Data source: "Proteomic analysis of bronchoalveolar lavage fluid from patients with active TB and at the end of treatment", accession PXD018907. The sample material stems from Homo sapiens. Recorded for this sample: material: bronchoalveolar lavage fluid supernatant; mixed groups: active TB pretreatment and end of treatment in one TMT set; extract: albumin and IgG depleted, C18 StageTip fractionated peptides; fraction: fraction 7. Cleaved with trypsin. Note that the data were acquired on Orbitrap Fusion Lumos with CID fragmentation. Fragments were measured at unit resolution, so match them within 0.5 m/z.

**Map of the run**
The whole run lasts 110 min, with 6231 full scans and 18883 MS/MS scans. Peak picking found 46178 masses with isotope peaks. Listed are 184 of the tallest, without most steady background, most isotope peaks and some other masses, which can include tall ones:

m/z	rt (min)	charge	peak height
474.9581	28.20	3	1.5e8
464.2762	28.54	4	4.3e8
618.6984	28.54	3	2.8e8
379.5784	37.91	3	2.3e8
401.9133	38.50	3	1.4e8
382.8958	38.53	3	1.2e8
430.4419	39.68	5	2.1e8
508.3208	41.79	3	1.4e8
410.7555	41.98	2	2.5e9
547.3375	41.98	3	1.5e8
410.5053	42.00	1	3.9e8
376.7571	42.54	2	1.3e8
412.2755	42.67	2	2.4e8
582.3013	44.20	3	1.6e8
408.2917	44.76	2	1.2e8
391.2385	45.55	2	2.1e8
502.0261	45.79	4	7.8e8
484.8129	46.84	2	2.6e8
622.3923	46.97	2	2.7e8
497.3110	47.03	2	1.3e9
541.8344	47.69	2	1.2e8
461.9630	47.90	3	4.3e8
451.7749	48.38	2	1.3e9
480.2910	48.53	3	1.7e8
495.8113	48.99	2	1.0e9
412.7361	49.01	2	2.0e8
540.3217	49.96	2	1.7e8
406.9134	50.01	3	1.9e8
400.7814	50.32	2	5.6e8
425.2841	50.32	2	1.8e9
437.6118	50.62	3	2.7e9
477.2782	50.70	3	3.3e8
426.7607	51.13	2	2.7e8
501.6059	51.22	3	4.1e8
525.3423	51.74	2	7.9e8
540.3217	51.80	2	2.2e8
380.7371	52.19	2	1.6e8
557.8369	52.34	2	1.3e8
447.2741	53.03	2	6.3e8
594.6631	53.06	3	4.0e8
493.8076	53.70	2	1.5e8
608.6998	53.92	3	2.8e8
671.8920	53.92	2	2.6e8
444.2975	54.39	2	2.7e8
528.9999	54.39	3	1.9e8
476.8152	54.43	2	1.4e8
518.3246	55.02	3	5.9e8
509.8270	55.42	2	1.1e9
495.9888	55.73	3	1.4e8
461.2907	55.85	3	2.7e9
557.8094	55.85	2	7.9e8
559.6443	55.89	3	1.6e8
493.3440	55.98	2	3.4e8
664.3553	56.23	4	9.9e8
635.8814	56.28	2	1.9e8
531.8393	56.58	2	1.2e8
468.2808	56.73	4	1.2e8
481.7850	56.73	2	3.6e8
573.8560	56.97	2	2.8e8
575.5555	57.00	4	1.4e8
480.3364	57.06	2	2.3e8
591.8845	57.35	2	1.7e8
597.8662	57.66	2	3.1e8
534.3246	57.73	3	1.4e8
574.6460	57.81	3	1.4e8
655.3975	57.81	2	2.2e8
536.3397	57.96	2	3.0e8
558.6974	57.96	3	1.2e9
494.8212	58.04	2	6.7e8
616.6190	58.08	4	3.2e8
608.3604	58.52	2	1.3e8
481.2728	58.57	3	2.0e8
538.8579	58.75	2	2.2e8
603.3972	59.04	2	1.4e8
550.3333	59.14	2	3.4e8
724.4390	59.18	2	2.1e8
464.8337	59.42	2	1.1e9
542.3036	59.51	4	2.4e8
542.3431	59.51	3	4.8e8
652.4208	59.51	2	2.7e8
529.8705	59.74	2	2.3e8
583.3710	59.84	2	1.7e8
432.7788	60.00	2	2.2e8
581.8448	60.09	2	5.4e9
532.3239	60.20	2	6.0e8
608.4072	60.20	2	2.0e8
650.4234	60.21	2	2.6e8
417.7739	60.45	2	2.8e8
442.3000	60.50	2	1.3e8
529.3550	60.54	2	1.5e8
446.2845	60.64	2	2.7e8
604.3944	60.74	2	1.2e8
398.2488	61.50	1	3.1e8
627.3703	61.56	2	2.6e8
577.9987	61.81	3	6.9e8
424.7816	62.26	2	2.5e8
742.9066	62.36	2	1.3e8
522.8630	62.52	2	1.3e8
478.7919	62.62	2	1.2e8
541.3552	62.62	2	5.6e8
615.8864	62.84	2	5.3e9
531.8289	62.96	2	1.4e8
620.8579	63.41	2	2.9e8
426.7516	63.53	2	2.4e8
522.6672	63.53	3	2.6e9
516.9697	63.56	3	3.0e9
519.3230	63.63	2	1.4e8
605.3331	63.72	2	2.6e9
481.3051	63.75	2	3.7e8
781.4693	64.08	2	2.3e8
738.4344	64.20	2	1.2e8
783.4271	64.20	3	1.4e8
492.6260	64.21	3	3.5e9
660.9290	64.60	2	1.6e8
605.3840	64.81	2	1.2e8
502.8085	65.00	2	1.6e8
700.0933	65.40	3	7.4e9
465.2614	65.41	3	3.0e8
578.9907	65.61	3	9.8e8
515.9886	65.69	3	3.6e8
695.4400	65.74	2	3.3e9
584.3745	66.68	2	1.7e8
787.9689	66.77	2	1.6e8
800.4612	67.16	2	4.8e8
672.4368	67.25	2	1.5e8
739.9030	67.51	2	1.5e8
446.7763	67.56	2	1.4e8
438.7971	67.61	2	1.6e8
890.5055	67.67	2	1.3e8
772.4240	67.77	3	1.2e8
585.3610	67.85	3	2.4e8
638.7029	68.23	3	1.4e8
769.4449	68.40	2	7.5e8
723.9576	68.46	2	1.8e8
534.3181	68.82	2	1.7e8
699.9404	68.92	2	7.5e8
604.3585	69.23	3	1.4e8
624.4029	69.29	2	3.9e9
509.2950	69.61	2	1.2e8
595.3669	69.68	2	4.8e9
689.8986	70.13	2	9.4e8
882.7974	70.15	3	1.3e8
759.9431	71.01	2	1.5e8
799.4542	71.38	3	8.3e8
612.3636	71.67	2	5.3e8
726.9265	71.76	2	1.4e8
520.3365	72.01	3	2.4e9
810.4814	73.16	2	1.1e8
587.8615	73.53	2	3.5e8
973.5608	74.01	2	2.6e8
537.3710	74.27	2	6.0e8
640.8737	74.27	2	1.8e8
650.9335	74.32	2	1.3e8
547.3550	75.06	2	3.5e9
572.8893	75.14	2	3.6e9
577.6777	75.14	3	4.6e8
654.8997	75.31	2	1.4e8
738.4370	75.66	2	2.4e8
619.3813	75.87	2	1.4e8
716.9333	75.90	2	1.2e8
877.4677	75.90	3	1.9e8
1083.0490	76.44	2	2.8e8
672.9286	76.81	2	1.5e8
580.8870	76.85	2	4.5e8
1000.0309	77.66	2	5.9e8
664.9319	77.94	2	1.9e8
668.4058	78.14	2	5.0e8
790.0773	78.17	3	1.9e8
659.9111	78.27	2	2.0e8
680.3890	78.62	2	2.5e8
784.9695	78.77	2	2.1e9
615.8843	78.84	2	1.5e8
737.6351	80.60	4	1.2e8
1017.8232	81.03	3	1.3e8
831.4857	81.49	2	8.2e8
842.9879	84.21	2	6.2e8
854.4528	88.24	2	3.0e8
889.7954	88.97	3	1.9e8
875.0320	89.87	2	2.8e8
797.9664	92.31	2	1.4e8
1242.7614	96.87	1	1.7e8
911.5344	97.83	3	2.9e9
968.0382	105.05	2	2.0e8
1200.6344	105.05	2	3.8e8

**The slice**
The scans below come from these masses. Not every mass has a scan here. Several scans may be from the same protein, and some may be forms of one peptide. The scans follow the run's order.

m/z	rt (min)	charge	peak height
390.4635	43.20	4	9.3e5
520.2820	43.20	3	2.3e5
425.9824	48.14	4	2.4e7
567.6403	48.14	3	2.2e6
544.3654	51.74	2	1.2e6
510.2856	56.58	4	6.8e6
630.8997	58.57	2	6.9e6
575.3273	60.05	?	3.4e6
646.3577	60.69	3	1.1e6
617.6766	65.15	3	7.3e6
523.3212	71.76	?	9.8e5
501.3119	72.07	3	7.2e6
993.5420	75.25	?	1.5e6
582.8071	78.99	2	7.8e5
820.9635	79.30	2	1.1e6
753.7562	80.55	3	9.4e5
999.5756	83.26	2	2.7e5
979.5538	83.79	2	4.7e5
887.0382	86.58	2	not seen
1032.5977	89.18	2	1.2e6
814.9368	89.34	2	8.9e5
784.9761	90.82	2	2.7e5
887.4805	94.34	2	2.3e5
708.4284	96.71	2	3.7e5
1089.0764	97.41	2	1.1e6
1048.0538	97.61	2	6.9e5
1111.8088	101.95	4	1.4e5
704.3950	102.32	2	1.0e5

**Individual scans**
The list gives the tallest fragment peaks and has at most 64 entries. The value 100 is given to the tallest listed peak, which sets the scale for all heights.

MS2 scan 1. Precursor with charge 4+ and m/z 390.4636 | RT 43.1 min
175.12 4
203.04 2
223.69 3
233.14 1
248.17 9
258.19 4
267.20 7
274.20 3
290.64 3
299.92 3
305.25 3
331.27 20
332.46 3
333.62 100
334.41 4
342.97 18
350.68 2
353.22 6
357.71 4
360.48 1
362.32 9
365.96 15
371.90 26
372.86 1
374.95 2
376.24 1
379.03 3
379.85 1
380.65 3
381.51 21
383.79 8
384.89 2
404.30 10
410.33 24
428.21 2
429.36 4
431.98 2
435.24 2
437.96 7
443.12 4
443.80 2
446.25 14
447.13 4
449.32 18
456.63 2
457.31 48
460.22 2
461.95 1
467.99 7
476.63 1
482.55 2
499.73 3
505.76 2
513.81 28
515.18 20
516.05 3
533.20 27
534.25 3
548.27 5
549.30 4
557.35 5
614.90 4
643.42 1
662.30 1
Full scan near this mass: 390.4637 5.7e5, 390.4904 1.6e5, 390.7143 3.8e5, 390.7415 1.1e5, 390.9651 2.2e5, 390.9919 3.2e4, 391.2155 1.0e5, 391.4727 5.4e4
Sequence: (tmt)-VYHHFISDGVR (prob. 0.99)
What each peak is: 175.12 (y1); 267.20 (y5(2+)); 274.20 (y2); 331.27 (y3); 342.97 (b6(3+)); 371.90 (b7(3+)); 410.33 (b8(3+)); 428.21 (y4-18); 446.25 (y4); 447.13 (y4 isotope); 457.31 (b5(2+)); 513.81 (b6(2+)); 533.20 (y5); 557.35 (b7(2+)); 614.90 (b8(2+))

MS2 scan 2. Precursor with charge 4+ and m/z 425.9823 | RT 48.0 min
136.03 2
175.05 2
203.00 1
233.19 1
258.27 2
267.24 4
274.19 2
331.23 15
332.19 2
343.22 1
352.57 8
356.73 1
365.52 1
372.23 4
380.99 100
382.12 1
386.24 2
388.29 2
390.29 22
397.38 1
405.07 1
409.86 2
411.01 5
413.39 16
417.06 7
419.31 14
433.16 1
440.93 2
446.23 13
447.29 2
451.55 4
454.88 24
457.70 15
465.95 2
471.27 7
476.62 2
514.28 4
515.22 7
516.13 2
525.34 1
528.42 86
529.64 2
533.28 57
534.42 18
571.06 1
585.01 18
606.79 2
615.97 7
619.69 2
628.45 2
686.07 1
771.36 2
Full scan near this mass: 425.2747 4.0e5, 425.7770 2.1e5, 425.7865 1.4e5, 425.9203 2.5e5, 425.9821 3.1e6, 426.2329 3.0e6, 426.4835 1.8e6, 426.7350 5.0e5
Compared with scan 1, this peptide measures about 142.07 Da heavier. Recurring here: scan 1's y1, y3, y4, y5 and y5(2+). Moved by the same mass, divided by the ion's charge: that scan's b5(2+) to 528.42 (b7(2+) here), b6(2+) to 585.01 (b8(2+) here), b6(3+) to 390.29 (b8(3+) here), b7(3+) to 419.31 (b9(3+) here).
Sequence: (tmt)-AAVYHHFISDGVR (prob. 0.99)
What each peak is: 175.05 (y1); 267.24 (y5(2+)); 331.23 (y3); 372.23 (b2); 390.29 (b8(3+)); 413.39 (b9-18(3+)); 419.31 (b9(3+)); 446.23 (y4); 447.29 (y4 isotope); 454.88 (b6(2+)); 457.70 (b10(3+) or y8-17(2+)); 465.95 (y8(2+)); 471.27 (b3); 515.22 (y5-18); 516.13 (y5-18 isotope); 528.42 (b7(2+)); 533.28 (y5); 585.01 (b8(2+)); 606.79 (y10-18(2+)); 615.97 (y10(2+))

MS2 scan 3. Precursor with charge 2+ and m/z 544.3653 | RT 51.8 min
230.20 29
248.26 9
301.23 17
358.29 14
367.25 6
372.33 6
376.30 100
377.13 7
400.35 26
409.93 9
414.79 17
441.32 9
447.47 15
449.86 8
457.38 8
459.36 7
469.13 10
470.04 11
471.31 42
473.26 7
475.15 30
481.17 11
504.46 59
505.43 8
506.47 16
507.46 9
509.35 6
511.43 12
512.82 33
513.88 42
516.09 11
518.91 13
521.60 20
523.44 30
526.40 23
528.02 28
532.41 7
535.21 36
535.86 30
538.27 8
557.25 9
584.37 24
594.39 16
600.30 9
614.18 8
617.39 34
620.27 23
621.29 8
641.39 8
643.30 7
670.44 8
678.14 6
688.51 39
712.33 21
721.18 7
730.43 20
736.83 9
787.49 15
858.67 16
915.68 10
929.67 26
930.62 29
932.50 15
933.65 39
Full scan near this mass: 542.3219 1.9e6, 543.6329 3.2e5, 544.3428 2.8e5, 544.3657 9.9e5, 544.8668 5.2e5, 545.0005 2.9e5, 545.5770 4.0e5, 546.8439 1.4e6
Sequence: (tmt)-AVALGAK(tmt) (prob. 0.99)
What each peak is: 301.23 (b1); 358.29 (y1-18); 372.33 (a2); 376.30 (y1); 377.13 (y1 isotope); 400.35 (b2); 447.47 (y2); 471.31 (b3); 504.46 (y3); 505.43 (y3 isotope); 535.21 (precursor-18(2+)); 584.37 (b4); 617.39 (y4); 641.39 (b5); 670.44 (y5-18); 688.51 (y5); 712.33 (b6); 787.49 (y6)

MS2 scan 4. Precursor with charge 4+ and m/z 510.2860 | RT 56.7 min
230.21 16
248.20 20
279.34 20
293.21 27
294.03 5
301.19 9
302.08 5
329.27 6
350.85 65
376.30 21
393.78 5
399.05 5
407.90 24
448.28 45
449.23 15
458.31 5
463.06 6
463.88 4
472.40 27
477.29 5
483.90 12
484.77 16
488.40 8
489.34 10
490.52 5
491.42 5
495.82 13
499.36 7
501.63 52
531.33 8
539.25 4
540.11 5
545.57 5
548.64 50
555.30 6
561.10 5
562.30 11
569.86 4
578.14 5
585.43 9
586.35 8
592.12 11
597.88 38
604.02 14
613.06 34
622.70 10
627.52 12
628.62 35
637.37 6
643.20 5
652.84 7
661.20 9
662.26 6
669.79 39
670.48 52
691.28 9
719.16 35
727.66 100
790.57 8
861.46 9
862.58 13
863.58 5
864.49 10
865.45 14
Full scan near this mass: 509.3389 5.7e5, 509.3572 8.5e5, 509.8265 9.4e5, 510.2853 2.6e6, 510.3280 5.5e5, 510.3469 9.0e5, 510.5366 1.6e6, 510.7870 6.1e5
Sequence: not identified

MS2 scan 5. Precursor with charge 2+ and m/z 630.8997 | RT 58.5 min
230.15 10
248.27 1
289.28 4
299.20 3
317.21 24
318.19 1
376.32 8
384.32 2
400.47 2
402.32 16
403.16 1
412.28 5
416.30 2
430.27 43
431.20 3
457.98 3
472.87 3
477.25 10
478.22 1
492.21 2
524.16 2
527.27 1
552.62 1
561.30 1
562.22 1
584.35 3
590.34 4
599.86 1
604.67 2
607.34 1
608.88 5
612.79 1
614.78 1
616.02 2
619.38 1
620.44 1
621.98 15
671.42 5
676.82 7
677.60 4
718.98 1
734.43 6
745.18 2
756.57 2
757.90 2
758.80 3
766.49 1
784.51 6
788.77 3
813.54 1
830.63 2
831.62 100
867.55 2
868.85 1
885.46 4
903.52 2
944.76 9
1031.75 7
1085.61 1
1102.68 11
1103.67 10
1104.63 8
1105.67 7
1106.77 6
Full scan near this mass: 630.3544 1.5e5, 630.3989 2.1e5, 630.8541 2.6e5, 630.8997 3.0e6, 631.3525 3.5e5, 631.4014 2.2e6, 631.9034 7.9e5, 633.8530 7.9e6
Sequence: (tmt)-SLPGSITK(tmt) (prob. 0.99)
What each peak is: 289.28 (a1); 317.21 (b1); 376.32 (y1); 402.32 (a2); 412.28 (b2-18); 416.30 (y6(2+)); 430.27 (b2); 431.20 (b2 isotope); 472.87 (y7(2+)); 477.25 (y2); 478.22 (y2 isotope); 584.35 (b4); 590.34 (y3); 621.98 (precursor-18(2+)); 671.42 (b5); 734.43 (y5); 784.51 (b6); 831.62 (y6); 867.55 (b7-18); 885.46 (b7); 944.76 (y7)

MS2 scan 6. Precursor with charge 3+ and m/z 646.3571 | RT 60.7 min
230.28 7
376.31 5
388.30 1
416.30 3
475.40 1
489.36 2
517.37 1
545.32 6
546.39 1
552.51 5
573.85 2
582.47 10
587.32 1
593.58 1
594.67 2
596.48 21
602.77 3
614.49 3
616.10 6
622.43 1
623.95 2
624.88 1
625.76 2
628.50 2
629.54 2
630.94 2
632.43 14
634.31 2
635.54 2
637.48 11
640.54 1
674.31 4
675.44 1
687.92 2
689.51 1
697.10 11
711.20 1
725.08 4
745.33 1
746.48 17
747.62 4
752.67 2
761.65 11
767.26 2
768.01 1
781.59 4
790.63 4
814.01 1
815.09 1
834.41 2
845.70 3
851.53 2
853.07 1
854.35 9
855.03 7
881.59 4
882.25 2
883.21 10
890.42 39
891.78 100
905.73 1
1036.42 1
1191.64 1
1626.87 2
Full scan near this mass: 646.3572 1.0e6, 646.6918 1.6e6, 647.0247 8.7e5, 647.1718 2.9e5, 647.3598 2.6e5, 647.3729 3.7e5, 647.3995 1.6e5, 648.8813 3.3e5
Sequence: (tmt)-WEEC(cam)K(tmt)PC(cam)LK(tmt) (prob. 0.99)
What each peak is: 376.31 (y1); 416.30 (b1); 489.36 (y2); 545.32 (b2); 546.39 (b2 isotope); 552.51 (y5(2+)); 596.48 (b5(2+)); 632.43 (y6(2+) or y3-17); 674.31 (b3); 675.44 (b3 isotope); 687.92 (y7-18(2+)); 697.10 (y7(2+)); 725.08 (b7(2+)); 746.48 (y4); 747.62 (y4 isotope); 752.67 (y8-18(2+)); 761.65 (y8(2+)); 781.59 (b8(2+)); 834.41 (b4); 1191.64 (b5)

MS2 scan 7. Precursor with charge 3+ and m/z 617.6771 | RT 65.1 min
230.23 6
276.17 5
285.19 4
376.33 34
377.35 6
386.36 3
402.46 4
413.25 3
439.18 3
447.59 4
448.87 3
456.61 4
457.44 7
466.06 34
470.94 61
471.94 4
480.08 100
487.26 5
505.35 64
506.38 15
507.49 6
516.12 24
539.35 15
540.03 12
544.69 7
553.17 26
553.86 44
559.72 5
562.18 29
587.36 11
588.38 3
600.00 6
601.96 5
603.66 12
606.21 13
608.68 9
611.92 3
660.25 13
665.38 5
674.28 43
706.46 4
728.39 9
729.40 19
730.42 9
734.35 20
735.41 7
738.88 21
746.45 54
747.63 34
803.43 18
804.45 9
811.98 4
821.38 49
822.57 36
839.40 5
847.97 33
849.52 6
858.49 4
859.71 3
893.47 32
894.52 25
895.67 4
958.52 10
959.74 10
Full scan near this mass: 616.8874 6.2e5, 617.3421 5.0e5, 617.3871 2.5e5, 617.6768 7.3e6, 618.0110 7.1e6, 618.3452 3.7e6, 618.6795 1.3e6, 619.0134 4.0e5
Sequence: (tmt)-GVSNFSHFQIEK(tmt) (prob. 0.99)
What each peak is: 376.33 (y1); 377.35 (y1 isotope); 386.36 (b2); 470.94 (b7-18(2+)); 480.08 (b7(2+)); 487.26 (y2-18); 505.35 (y2); 506.38 (y2 isotope); 516.12 (y6(2+)); 553.17 (b8(2+)); 587.36 (b4); 588.38 (b4 isotope); 674.28 (b10(2+)); 728.39 (y4-18); 729.40 (y4-17 or b11-18(2+)); 734.35 (b5); 735.41 (b5 isotope); 738.88 (b11(2+)); 746.45 (y4); 747.63 (y4 isotope); 803.43 (b6-18); 804.45 (b6-18 isotope); 821.38 (b6); 893.47 (y5); 958.52 (b7)

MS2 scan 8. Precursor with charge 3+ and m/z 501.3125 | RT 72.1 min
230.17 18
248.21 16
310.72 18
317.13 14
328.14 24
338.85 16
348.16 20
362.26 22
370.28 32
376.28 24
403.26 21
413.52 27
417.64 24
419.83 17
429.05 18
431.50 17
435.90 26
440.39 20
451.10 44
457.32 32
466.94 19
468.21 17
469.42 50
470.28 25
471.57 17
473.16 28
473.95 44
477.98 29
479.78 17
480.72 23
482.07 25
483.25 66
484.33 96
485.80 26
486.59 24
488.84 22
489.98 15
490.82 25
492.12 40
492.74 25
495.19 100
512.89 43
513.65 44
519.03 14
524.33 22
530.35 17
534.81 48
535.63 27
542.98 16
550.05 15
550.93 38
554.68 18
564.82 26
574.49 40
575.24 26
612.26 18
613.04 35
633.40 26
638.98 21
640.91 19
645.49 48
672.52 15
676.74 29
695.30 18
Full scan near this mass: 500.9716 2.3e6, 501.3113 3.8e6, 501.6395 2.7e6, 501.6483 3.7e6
Sequence: unassigned

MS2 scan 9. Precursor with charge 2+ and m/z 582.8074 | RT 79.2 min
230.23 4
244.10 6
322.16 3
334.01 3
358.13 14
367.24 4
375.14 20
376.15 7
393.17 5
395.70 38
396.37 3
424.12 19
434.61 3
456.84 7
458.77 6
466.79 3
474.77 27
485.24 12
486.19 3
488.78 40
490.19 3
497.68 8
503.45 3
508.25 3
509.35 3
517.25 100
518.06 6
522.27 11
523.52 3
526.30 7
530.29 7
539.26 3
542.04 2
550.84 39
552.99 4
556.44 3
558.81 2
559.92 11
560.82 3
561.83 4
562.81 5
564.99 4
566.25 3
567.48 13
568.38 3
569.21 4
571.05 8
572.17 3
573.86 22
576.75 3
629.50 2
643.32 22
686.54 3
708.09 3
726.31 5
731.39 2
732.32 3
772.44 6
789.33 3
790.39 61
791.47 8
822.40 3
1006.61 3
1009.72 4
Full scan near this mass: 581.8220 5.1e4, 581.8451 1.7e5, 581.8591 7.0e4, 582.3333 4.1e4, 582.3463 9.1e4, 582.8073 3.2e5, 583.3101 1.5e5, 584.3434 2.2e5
Sequence: (tmt)-HYLM(ox)WGL (prob. 0.99)
What each peak is: 358.13 (y3-17); 367.24 (b1); 375.14 (y3); 376.15 (y3 isotope); 395.70 (b4(2+)); 488.78 (b5(2+)); 517.25 (b6(2+)); 522.27 (y4); 530.29 (b2); 573.86 (precursor-18(2+)); 643.32 (b3); 772.44 (b4-18); 790.39 (b4); 791.47 (b4 isotope)

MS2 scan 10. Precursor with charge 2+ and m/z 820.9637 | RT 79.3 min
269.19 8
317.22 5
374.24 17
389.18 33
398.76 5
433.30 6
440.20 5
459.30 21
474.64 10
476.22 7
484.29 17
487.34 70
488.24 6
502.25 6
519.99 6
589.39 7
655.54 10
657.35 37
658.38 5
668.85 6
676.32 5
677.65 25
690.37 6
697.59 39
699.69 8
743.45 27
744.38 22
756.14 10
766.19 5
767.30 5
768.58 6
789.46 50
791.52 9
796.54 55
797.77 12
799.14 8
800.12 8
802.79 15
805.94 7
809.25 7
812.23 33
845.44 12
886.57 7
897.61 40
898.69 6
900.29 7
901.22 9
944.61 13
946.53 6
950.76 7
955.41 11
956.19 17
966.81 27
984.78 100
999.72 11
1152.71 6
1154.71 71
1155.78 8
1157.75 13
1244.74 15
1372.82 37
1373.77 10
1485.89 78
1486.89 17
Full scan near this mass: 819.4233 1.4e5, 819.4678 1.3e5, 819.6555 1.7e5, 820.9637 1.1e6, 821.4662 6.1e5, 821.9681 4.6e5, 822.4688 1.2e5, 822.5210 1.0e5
Sequence: (tmt)-SGIPIVTSPYQIH (prob. 0.99)
What each peak is: 269.19 (y2); 317.22 (b1); 374.24 (b2); 459.30 (a3); 487.34 (b3); 488.24 (b3 isotope); 657.35 (y5); 658.38 (y5 isotope); 697.59 (b5); 744.38 (y6); 768.58 (a6); 796.54 (b6); 812.23 (precursor-18(2+)); 845.44 (y7); 897.61 (b7); 898.69 (b7 isotope); 944.61 (y8); 984.78 (b8); 1154.71 (y10); 1155.78 (y10 isotope); 1244.74 (b10); 1372.82 (b11); 1373.77 (b11 isotope); 1485.89 (b12); 1486.89 (b12 isotope)

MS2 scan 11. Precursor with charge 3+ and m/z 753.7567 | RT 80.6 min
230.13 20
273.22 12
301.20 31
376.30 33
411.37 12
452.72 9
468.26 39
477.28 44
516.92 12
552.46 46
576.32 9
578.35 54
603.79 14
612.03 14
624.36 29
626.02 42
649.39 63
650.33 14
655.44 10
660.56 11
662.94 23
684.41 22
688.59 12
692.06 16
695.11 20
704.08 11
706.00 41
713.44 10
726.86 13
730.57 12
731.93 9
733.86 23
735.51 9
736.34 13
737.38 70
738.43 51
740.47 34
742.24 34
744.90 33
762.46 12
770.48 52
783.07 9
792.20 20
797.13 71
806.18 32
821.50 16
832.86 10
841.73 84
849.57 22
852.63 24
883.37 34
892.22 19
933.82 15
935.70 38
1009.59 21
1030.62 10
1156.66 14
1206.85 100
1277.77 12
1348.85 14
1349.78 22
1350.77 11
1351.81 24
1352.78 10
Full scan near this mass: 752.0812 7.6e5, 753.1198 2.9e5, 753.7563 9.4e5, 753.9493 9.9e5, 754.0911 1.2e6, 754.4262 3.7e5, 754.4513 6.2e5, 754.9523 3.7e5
Sequence: (tmt)-VELLHNPAFC(cam)SLATTK(tmt) (prob. 0.99)
What each peak is: 301.20 (a1); 376.30 (y1); 411.37 (b5(2+)); 468.26 (b6(2+)); 477.28 (y2); 516.92 (b7(2+)); 552.46 (b8(2+)); 578.35 (y3); 626.02 (b9(2+)); 649.39 (y4); 650.33 (y4 isotope); 662.94 (y10(2+)); 684.41 (b4); 706.00 (b10(2+)); 740.47 (b11-18(2+)); 762.46 (y5); 797.13 (b12-18(2+)); 806.18 (b12(2+)); 821.50 (b5); 841.73 (b13(2+)); 849.57 (y6); 892.22 (b14(2+)); 1009.59 (y7); 1156.66 (y8)

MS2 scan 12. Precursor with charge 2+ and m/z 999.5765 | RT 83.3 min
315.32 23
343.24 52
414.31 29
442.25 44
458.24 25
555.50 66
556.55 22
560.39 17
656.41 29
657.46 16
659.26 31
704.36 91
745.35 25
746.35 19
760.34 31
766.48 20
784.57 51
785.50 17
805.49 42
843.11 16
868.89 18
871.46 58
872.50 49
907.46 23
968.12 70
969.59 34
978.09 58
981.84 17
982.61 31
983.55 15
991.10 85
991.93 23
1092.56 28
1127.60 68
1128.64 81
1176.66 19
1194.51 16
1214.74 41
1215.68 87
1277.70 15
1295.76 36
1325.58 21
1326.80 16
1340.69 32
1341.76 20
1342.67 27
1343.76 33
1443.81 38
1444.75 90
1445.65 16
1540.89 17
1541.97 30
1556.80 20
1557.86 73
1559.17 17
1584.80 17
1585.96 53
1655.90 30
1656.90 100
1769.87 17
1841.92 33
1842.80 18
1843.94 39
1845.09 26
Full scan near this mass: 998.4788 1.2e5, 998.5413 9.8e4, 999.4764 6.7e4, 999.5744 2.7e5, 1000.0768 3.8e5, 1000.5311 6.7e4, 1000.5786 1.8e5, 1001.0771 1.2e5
Sequence: (tmt)-IVLTQSPATLSLSPGER (prob. 0.99)
What each peak is: 315.32 (a1); 343.24 (b1); 414.31 (a2); 442.25 (b2); 458.24 (y4); 555.50 (b3); 556.55 (b3 isotope); 656.41 (b4); 657.46 (b4 isotope); 745.35 (y7); 766.48 (b5-18); 784.57 (b5); 785.50 (b5 isotope); 871.46 (b6); 1127.60 (y11); 1214.74 (y12); 1325.58 (y13-17); 1340.69 (b11); 1341.76 (b11 isotope); 1342.67 (y13); 1443.81 (y14); 1540.89 (b13); 1556.80 (y15); 1655.90 (y16)

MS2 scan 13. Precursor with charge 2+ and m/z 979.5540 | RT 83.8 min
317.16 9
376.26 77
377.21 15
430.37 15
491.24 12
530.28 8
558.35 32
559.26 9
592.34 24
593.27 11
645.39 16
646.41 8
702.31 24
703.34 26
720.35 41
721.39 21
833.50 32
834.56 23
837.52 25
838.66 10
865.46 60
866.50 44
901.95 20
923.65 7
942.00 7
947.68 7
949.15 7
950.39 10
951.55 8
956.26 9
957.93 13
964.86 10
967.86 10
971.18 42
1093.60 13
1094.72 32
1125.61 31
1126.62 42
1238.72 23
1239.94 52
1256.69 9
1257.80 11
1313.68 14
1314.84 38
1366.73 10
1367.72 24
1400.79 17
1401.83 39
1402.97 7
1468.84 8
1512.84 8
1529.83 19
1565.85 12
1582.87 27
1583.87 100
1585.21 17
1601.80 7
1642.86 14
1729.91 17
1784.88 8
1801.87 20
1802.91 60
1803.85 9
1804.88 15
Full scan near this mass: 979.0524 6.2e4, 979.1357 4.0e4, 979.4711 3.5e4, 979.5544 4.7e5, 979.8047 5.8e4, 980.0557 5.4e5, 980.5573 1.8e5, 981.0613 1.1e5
Sequence: (tmt)-SLQSGYLFIQTDK(tmt) (prob. 0.99)
What each peak is: 317.16 (b1); 376.26 (y1); 377.21 (y1 isotope); 430.37 (b2); 491.24 (y2); 530.28 (a3); 558.35 (b3); 559.26 (b3 isotope); 592.34 (y3); 593.27 (y3 isotope); 645.39 (b4); 646.41 (b4 isotope); 702.31 (b5); 703.34 (y4-17); 720.35 (y4); 721.39 (y4 isotope); 833.50 (y5); 865.46 (b6); 1093.60 (y7); 1125.61 (b8); 1238.72 (b9); 1256.69 (y8); 1313.68 (y9); 1366.73 (b10); 1400.79 (y10); 1565.85 (b12-17); 1582.87 (b12)

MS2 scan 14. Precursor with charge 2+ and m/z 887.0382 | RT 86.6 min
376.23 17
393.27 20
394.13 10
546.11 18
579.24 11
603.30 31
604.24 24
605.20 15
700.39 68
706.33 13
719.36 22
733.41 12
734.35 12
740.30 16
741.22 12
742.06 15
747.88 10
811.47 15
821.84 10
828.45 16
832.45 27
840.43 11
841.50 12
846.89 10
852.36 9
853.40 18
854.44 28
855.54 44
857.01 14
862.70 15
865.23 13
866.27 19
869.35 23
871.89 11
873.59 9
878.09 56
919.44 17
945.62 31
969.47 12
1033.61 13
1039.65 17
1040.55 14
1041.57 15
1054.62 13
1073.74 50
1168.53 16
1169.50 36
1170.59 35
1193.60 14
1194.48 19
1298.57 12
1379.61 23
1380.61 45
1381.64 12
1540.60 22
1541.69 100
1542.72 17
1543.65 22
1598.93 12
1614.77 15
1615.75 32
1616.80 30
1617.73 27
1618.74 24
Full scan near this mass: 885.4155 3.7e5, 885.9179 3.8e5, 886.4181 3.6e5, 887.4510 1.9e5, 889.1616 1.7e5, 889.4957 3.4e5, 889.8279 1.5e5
Sequence: (tmt)-FNVELIQPGAVK(tmt) (prob. 0.99)
What each peak is: 376.23 (y1); 603.30 (y4); 700.39 (y5); 719.36 (b4); 811.47 (y6-17); 828.45 (y6); 832.45 (b5); 878.09 (precursor-18(2+)); 945.62 (b6); 1054.62 (y8); 1073.74 (b7); 1298.57 (b10)

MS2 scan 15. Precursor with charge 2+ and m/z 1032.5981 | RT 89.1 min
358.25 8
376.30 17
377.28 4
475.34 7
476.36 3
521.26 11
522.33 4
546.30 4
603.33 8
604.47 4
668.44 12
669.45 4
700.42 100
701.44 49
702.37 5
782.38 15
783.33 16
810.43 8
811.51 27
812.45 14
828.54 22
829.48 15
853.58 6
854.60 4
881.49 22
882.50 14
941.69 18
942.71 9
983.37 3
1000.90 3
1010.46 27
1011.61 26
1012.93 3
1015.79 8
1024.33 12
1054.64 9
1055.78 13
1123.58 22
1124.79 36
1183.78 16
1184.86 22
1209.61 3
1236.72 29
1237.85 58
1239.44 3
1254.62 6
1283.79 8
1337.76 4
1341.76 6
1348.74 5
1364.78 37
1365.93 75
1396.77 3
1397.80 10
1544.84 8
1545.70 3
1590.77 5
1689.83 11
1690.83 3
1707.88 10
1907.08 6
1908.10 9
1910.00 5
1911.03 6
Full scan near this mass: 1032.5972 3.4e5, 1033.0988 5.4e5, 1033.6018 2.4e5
Compared with scan 14, this peptide measures about 291.12 Da heavier. Recurring here: scan 14's y1, y4, y5, y6 and y8. Moved by the same mass: scan 14's b4 to 1010.46 (b6 here), b5 to 1123.58 (b7 here), b6 to 1236.72 (b8 here), b7 to 1364.78 (b9 here).
Sequence: (tmt)-QYFNVELIQPGAVK(tmt) (prob. 0.99)
What each peak is: 358.25 (b1); 376.30 (y1); 377.28 (y1 isotope); 475.34 (y2); 521.26 (b2); 522.33 (b2 isotope); 546.30 (y3); 603.33 (y4); 604.47 (y4 isotope); 668.44 (b3); 669.45 (b3 isotope); 700.42 (y5); 701.44 (y5 isotope); 782.38 (b4); 810.43 (y6-18); 811.51 (y6-17); 812.45 (y6-17 isotope); 828.54 (y6); 829.48 (y6 isotope); 853.58 (a5); 881.49 (b5); 882.50 (b5 isotope); 941.69 (y7); 942.71 (y7 isotope); 1010.46 (b6); 1054.64 (y8); 1123.58 (b7); 1183.78 (y9); 1236.72 (b8); 1364.78 (b9); 1396.77 (y11)

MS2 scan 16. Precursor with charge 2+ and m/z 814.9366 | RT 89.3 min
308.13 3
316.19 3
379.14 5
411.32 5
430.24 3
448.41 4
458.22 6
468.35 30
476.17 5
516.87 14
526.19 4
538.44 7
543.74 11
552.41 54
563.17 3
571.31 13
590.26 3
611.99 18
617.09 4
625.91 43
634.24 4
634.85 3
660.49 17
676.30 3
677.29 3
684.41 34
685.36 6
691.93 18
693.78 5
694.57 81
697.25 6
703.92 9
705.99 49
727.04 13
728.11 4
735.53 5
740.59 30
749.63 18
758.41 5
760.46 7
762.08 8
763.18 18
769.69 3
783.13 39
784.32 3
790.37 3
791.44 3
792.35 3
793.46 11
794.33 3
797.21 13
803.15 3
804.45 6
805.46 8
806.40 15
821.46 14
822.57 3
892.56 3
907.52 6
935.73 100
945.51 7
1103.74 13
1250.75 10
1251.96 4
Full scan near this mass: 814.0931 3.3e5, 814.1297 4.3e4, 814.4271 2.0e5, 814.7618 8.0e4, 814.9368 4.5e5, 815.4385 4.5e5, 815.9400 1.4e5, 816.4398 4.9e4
Against scan 11, the neutral mass is about 630.39 Da lighter. Shared peaks include scan 11's b4, b5, b6(2+), b7(2+), b8(2+), b9(2+) and b10(2+). Shifted by that mass: scan 11's y7 to 379.14 (y3 here), y8 to 526.19 (y4 here).
Sequence: (tmt)-VELLHNPAFC(cam)SL (prob. 0.99)
What each peak is: 379.14 (y3); 430.24 (a2); 458.22 (b2); 468.35 (b6(2+)); 516.87 (b7(2+)); 526.19 (y4); 552.41 (b8(2+)); 571.31 (b3); 625.91 (b9(2+)); 676.30 (y6-18); 684.41 (b4); 685.36 (b4 isotope); 694.57 (y6); 705.99 (b10(2+)); 749.63 (b11(2+)); 790.37 (y7-18); 793.46 (a5); 821.46 (b5); 822.57 (b5 isotope); 935.73 (b6); 945.51 (y8); 1103.74 (b8); 1250.75 (b9)

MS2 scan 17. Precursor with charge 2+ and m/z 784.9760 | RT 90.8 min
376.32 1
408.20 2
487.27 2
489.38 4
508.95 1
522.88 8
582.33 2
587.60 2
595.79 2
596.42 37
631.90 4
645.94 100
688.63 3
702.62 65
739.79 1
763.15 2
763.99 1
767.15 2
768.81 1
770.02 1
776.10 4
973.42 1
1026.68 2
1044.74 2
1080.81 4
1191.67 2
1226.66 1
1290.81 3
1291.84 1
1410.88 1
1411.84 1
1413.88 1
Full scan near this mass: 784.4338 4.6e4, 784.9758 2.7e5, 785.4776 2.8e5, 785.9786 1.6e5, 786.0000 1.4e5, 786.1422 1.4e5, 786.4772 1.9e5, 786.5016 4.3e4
Sequence: (tmt)-K(tmt)VEGTAFVIF (prob. 0.99)
What each peak is: 522.88 (b6(2+)); 596.42 (y5); 645.94 (b8(2+)); 702.62 (b9(2+)); 776.10 (precursor-18(2+)); 1044.74 (b6); 1191.67 (b7); 1290.81 (b8); 1291.84 (b8 isotope)

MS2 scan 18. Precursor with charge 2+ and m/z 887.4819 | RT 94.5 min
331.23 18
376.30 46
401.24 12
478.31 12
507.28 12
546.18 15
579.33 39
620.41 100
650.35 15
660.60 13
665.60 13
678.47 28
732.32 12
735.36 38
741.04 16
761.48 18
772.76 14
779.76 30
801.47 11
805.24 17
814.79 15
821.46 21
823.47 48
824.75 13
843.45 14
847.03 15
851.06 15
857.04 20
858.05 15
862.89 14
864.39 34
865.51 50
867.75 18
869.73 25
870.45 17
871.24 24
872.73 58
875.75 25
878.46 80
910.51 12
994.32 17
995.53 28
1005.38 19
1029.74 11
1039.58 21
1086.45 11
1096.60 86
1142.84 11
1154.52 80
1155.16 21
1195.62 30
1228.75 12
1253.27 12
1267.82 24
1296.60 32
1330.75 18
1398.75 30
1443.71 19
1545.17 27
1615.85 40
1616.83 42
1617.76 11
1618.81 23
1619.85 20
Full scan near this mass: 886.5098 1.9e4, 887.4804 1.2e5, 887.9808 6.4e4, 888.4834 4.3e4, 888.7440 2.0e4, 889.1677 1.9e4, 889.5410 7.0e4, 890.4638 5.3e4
Sequence: (tmt)-TFTVTMEDLMK(tmt) (prob. 0.99)
What each peak is: 331.23 (b1); 376.30 (y1); 478.31 (b2); 507.28 (y2); 579.33 (b3); 620.41 (y3); 650.35 (a4); 660.60 (b4-18); 678.47 (b4); 735.36 (y4); 761.48 (b5-18); 864.39 (y5); 878.46 (precursor-18(2+)); 910.51 (b6); 995.53 (y6); 1039.58 (b7); 1096.60 (y7); 1154.52 (b8); 1195.62 (y8); 1267.82 (b9); 1296.60 (y9); 1398.75 (b10); 1443.71 (y10)

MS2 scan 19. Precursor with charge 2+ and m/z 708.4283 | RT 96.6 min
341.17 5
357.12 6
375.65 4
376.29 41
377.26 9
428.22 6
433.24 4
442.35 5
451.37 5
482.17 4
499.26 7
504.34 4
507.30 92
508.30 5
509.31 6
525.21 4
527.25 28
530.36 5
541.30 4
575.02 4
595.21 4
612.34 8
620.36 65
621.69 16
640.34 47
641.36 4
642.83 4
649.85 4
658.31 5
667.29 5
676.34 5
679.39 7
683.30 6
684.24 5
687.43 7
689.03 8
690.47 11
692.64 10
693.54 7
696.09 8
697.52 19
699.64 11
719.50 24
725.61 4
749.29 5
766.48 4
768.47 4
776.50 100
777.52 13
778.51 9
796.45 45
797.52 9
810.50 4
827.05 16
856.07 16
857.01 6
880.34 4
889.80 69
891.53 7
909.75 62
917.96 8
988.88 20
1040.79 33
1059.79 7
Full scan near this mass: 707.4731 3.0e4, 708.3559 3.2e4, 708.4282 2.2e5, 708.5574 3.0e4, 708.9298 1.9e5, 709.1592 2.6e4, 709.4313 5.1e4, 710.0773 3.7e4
Sequence: ADGLAVIGVLMK(tmt) (prob. 0.99)
What each peak is: 357.12 (b4); 376.29 (y1); 377.26 (y1 isotope); 428.22 (b5); 499.26 (a6); 507.30 (y2); 508.30 (y2 isotope); 509.31 (b6-18); 527.25 (b6); 530.36 (y8(2+)); 612.34 (a7); 620.36 (y3); 640.34 (b7); 641.36 (b7 isotope); 679.39 (b8-18); 697.52 (b8); 699.64 (precursor-18(2+)); 719.50 (y4); 768.47 (a9); 776.50 (y5); 777.52 (y5 isotope); 796.45 (b9); 797.52 (b9 isotope); 889.80 (y6); 891.53 (b10-18); 909.75 (b10); 1040.79 (b11); 1059.79 (y8)

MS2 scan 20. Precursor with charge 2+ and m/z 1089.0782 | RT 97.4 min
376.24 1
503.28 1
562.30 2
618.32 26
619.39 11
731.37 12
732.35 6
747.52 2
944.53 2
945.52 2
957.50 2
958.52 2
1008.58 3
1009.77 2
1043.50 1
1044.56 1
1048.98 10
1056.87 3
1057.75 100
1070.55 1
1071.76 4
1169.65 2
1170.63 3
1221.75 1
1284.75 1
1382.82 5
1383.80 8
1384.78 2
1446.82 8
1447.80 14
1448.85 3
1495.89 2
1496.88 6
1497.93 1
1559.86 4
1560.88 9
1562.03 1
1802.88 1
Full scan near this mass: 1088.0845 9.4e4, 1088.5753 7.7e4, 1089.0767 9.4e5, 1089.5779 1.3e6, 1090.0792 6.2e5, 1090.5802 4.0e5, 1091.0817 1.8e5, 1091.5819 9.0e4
Sequence: (tmt)-SWDIPELVNM(ox)GQWK(tmt) (prob. 0.99)
What each peak is: 376.24 (y1); 503.28 (b2); 562.30 (y2); 618.32 (b3); 619.39 (b3 isotope); 731.37 (b4); 732.35 (b4 isotope); 747.52 (y4); 957.50 (b6); 1008.58 (y6); 1009.77 (y6 isotope); 1070.55 (b7); 1169.65 (b8); 1446.82 (y10); 1559.86 (y11)

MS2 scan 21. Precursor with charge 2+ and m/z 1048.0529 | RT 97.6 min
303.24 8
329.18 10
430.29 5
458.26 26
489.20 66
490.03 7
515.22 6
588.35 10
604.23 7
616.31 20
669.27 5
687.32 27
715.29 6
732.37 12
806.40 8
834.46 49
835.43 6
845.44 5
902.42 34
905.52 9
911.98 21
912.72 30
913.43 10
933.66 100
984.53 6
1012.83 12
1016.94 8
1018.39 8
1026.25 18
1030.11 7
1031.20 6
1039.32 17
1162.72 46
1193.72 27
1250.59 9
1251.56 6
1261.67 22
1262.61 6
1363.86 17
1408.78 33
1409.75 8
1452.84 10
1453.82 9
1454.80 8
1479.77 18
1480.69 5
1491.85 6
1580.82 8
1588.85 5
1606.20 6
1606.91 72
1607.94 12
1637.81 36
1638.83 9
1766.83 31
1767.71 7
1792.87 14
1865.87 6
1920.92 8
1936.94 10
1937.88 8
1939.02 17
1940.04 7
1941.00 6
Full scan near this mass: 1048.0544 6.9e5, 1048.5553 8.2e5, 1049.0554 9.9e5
Sequence: (tmt)-VEGTAFVIFGIQDGEQR (prob. 0.99)
What each peak is: 303.24 (y2); 329.18 (b1); 430.29 (a2); 458.26 (b2); 489.20 (y4); 490.03 (y4 isotope); 515.22 (b3); 588.35 (a4); 604.23 (y5); 616.31 (b4); 669.27 (b5-18); 687.32 (b5); 715.29 (y6-17); 732.37 (y6); 806.40 (a6); 834.46 (b6); 835.43 (b6 isotope); 845.44 (y7); 902.42 (y8); 905.52 (a7); 933.66 (b7); 1039.32 (precursor-18(2+)); 1162.72 (y10); 1193.72 (b9); 1250.59 (b10); 1251.56 (b10 isotope); 1261.67 (y11); 1262.61 (y11 isotope); 1363.86 (b11); 1408.78 (y12); 1409.75 (y12 isotope); 1479.77 (y13); 1480.69 (y13 isotope); 1491.85 (b12); 1580.82 (y14); 1588.85 (b13-18); 1606.91 (b13); 1607.94 (b13 isotope); 1637.81 (y15); 1638.83 (y15 isotope); 1766.83 (y16); 1767.71 (y16 isotope); 1792.87 (b15); 1920.92 (b16)

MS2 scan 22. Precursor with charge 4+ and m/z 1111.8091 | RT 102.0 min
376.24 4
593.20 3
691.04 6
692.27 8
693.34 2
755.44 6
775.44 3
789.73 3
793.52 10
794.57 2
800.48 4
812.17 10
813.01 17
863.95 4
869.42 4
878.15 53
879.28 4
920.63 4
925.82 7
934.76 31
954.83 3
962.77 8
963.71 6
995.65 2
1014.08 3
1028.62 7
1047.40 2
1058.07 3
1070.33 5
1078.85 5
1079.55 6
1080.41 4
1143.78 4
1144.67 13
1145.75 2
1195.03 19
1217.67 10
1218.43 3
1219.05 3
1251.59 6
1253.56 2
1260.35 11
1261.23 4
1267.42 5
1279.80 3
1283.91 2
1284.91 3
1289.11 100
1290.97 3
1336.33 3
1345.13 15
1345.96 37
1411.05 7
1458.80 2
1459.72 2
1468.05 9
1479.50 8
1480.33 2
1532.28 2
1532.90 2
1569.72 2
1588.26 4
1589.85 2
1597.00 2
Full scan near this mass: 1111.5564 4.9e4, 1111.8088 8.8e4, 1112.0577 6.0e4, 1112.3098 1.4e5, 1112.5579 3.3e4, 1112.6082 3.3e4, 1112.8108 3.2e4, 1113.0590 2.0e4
Sequence: (tmt)-HLIVTPSGC(cam)GEQ(deam)NMIGMTPTVIAVHYLDETEQWEK(tmt) with an M+1 precursor (prob. 0.50) / (tmt)-HLIVTPSGC(cam)GEQN(deam)MIGMTPTVIAVHYLDETEQWEK(tmt) with an M+1 precursor (prob. 0.35)
What each peak is (top candidate): 376.24 (y1); 593.20 (b3); 692.27 (b4); 693.34 (b4 isotope); 755.44 (b12(2+)); 775.44 (b5-18); 793.52 (b5); 794.57 (b5 isotope); 812.17 (b13(2+)); 878.15 (b14(2+)); 934.76 (b15(2+)); 962.77 (b16(2+)); 1028.62 (b17(2+)); 1195.03 (y18(2+)); 1217.67 (y30(3+)); 1260.35 (y19(2+)); 1289.11 (y20(2+)); 1345.13 (y21(2+)); 1468.05 (y23(2+)); 1532.28 (y24(2+)); 1569.72 (y10)

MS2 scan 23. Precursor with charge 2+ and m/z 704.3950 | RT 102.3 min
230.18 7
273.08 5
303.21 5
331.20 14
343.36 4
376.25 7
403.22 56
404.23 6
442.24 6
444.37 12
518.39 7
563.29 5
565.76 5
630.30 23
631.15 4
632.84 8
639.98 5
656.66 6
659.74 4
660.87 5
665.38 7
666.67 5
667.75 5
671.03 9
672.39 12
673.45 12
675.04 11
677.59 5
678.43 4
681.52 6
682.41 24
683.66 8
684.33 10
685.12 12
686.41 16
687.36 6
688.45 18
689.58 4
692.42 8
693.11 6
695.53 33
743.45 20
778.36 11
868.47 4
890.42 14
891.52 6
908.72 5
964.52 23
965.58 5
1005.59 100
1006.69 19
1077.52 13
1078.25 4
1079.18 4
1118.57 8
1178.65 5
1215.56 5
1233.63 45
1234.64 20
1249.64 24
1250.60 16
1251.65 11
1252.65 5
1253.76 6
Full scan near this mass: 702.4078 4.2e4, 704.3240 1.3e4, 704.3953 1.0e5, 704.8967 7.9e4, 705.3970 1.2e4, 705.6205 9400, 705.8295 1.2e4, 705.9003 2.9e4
Sequence: (tmt)-TLWLFDIDR (prob. 0.99)
What each peak is: 273.08 (y2-17); 303.21 (a1); 331.20 (b1); 403.22 (y3); 404.23 (y3 isotope); 444.37 (b2); 630.30 (b3); 631.15 (b3 isotope); 665.38 (y5); 695.53 (precursor-18(2+)); 743.45 (b4); 778.36 (y6); 890.42 (b5); 891.52 (b5 isotope); 964.52 (y7); 965.58 (y7 isotope); 1005.59 (b6); 1006.69 (b6 isotope); 1077.52 (y8); 1118.57 (b7); 1215.56 (b8-18); 1233.63 (b8); 1234.64 (b8 isotope)

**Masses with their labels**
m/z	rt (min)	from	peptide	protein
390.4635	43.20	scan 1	(tmt)-VYHHFISDGVR	C3
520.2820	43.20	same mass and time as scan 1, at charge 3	(tmt)-VYHHFISDGVR	C3
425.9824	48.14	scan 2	(tmt)-AAVYHHFISDGVR	C3
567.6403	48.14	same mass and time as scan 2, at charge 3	(tmt)-AAVYHHFISDGVR	C3
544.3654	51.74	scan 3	(tmt)-AVALGAK(tmt)	NANS
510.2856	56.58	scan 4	unlabelled	-
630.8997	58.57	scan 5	(tmt)-SLPGSITK(tmt)	C3
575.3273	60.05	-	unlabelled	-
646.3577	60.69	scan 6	(tmt)-WEEC(cam)K(tmt)PC(cam)LK(tmt)	CLU
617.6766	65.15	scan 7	(tmt)-GVSNFSHFQIEK(tmt)	AKR1B10
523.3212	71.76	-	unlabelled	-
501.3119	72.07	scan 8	unlabelled	-
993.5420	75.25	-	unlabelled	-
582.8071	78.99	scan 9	(tmt)-HYLM(ox)WGL	C3
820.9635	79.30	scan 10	(tmt)-SGIPIVTSPYQIH	C3
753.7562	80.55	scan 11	(tmt)-VELLHNPAFC(cam)SLATTK(tmt)	C3
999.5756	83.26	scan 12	(tmt)-IVLTQSPATLSLSPGER	IGKV3D-11 (or a close relative)
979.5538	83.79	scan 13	(tmt)-SLQSGYLFIQTDK(tmt)	C3
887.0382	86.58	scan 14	(tmt)-FNVELIQPGAVK(tmt)	C3
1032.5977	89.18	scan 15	(tmt)-QYFNVELIQPGAVK(tmt)	C3
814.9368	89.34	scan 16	(tmt)-VELLHNPAFC(cam)SL	C3
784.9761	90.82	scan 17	(tmt)-K(tmt)VEGTAFVIF	C3
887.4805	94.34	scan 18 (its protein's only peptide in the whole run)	(tmt)-TFTVTMEDLMK(tmt)	CD300LF (rests on one peptide)
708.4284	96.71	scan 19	ADGLAVIGVLMK(tmt)	CA1
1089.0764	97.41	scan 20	(tmt)-SWDIPELVNM(ox)GQWK(tmt)	C3
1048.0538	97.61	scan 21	(tmt)-VEGTAFVIFGIQDGEQR	C3
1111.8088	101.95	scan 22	(tmt)-HLIVTPSGC(cam)GEQ(deam)NMIGMTPTVIAVHYLDETEQWEK(tmt) with an M+1 precursor (uncertain)	C3
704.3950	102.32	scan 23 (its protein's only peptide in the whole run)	(tmt)-TLWLFDIDR	ARSB (rests on one peptide)

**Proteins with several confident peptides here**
- Scans 1, 2, 5, 9, 10, 11, 13, 14, 15, 16, 17, 20, 21 and 22: 14 peptides of Complement C3 (C3, P01024). These scans cover residues 124-136, 192-205, 264-281, 344-356, 864-879, 914-926, 1002-1036, 1164-1171, 1465-1478 and 1601-1607 of its 1663 residues.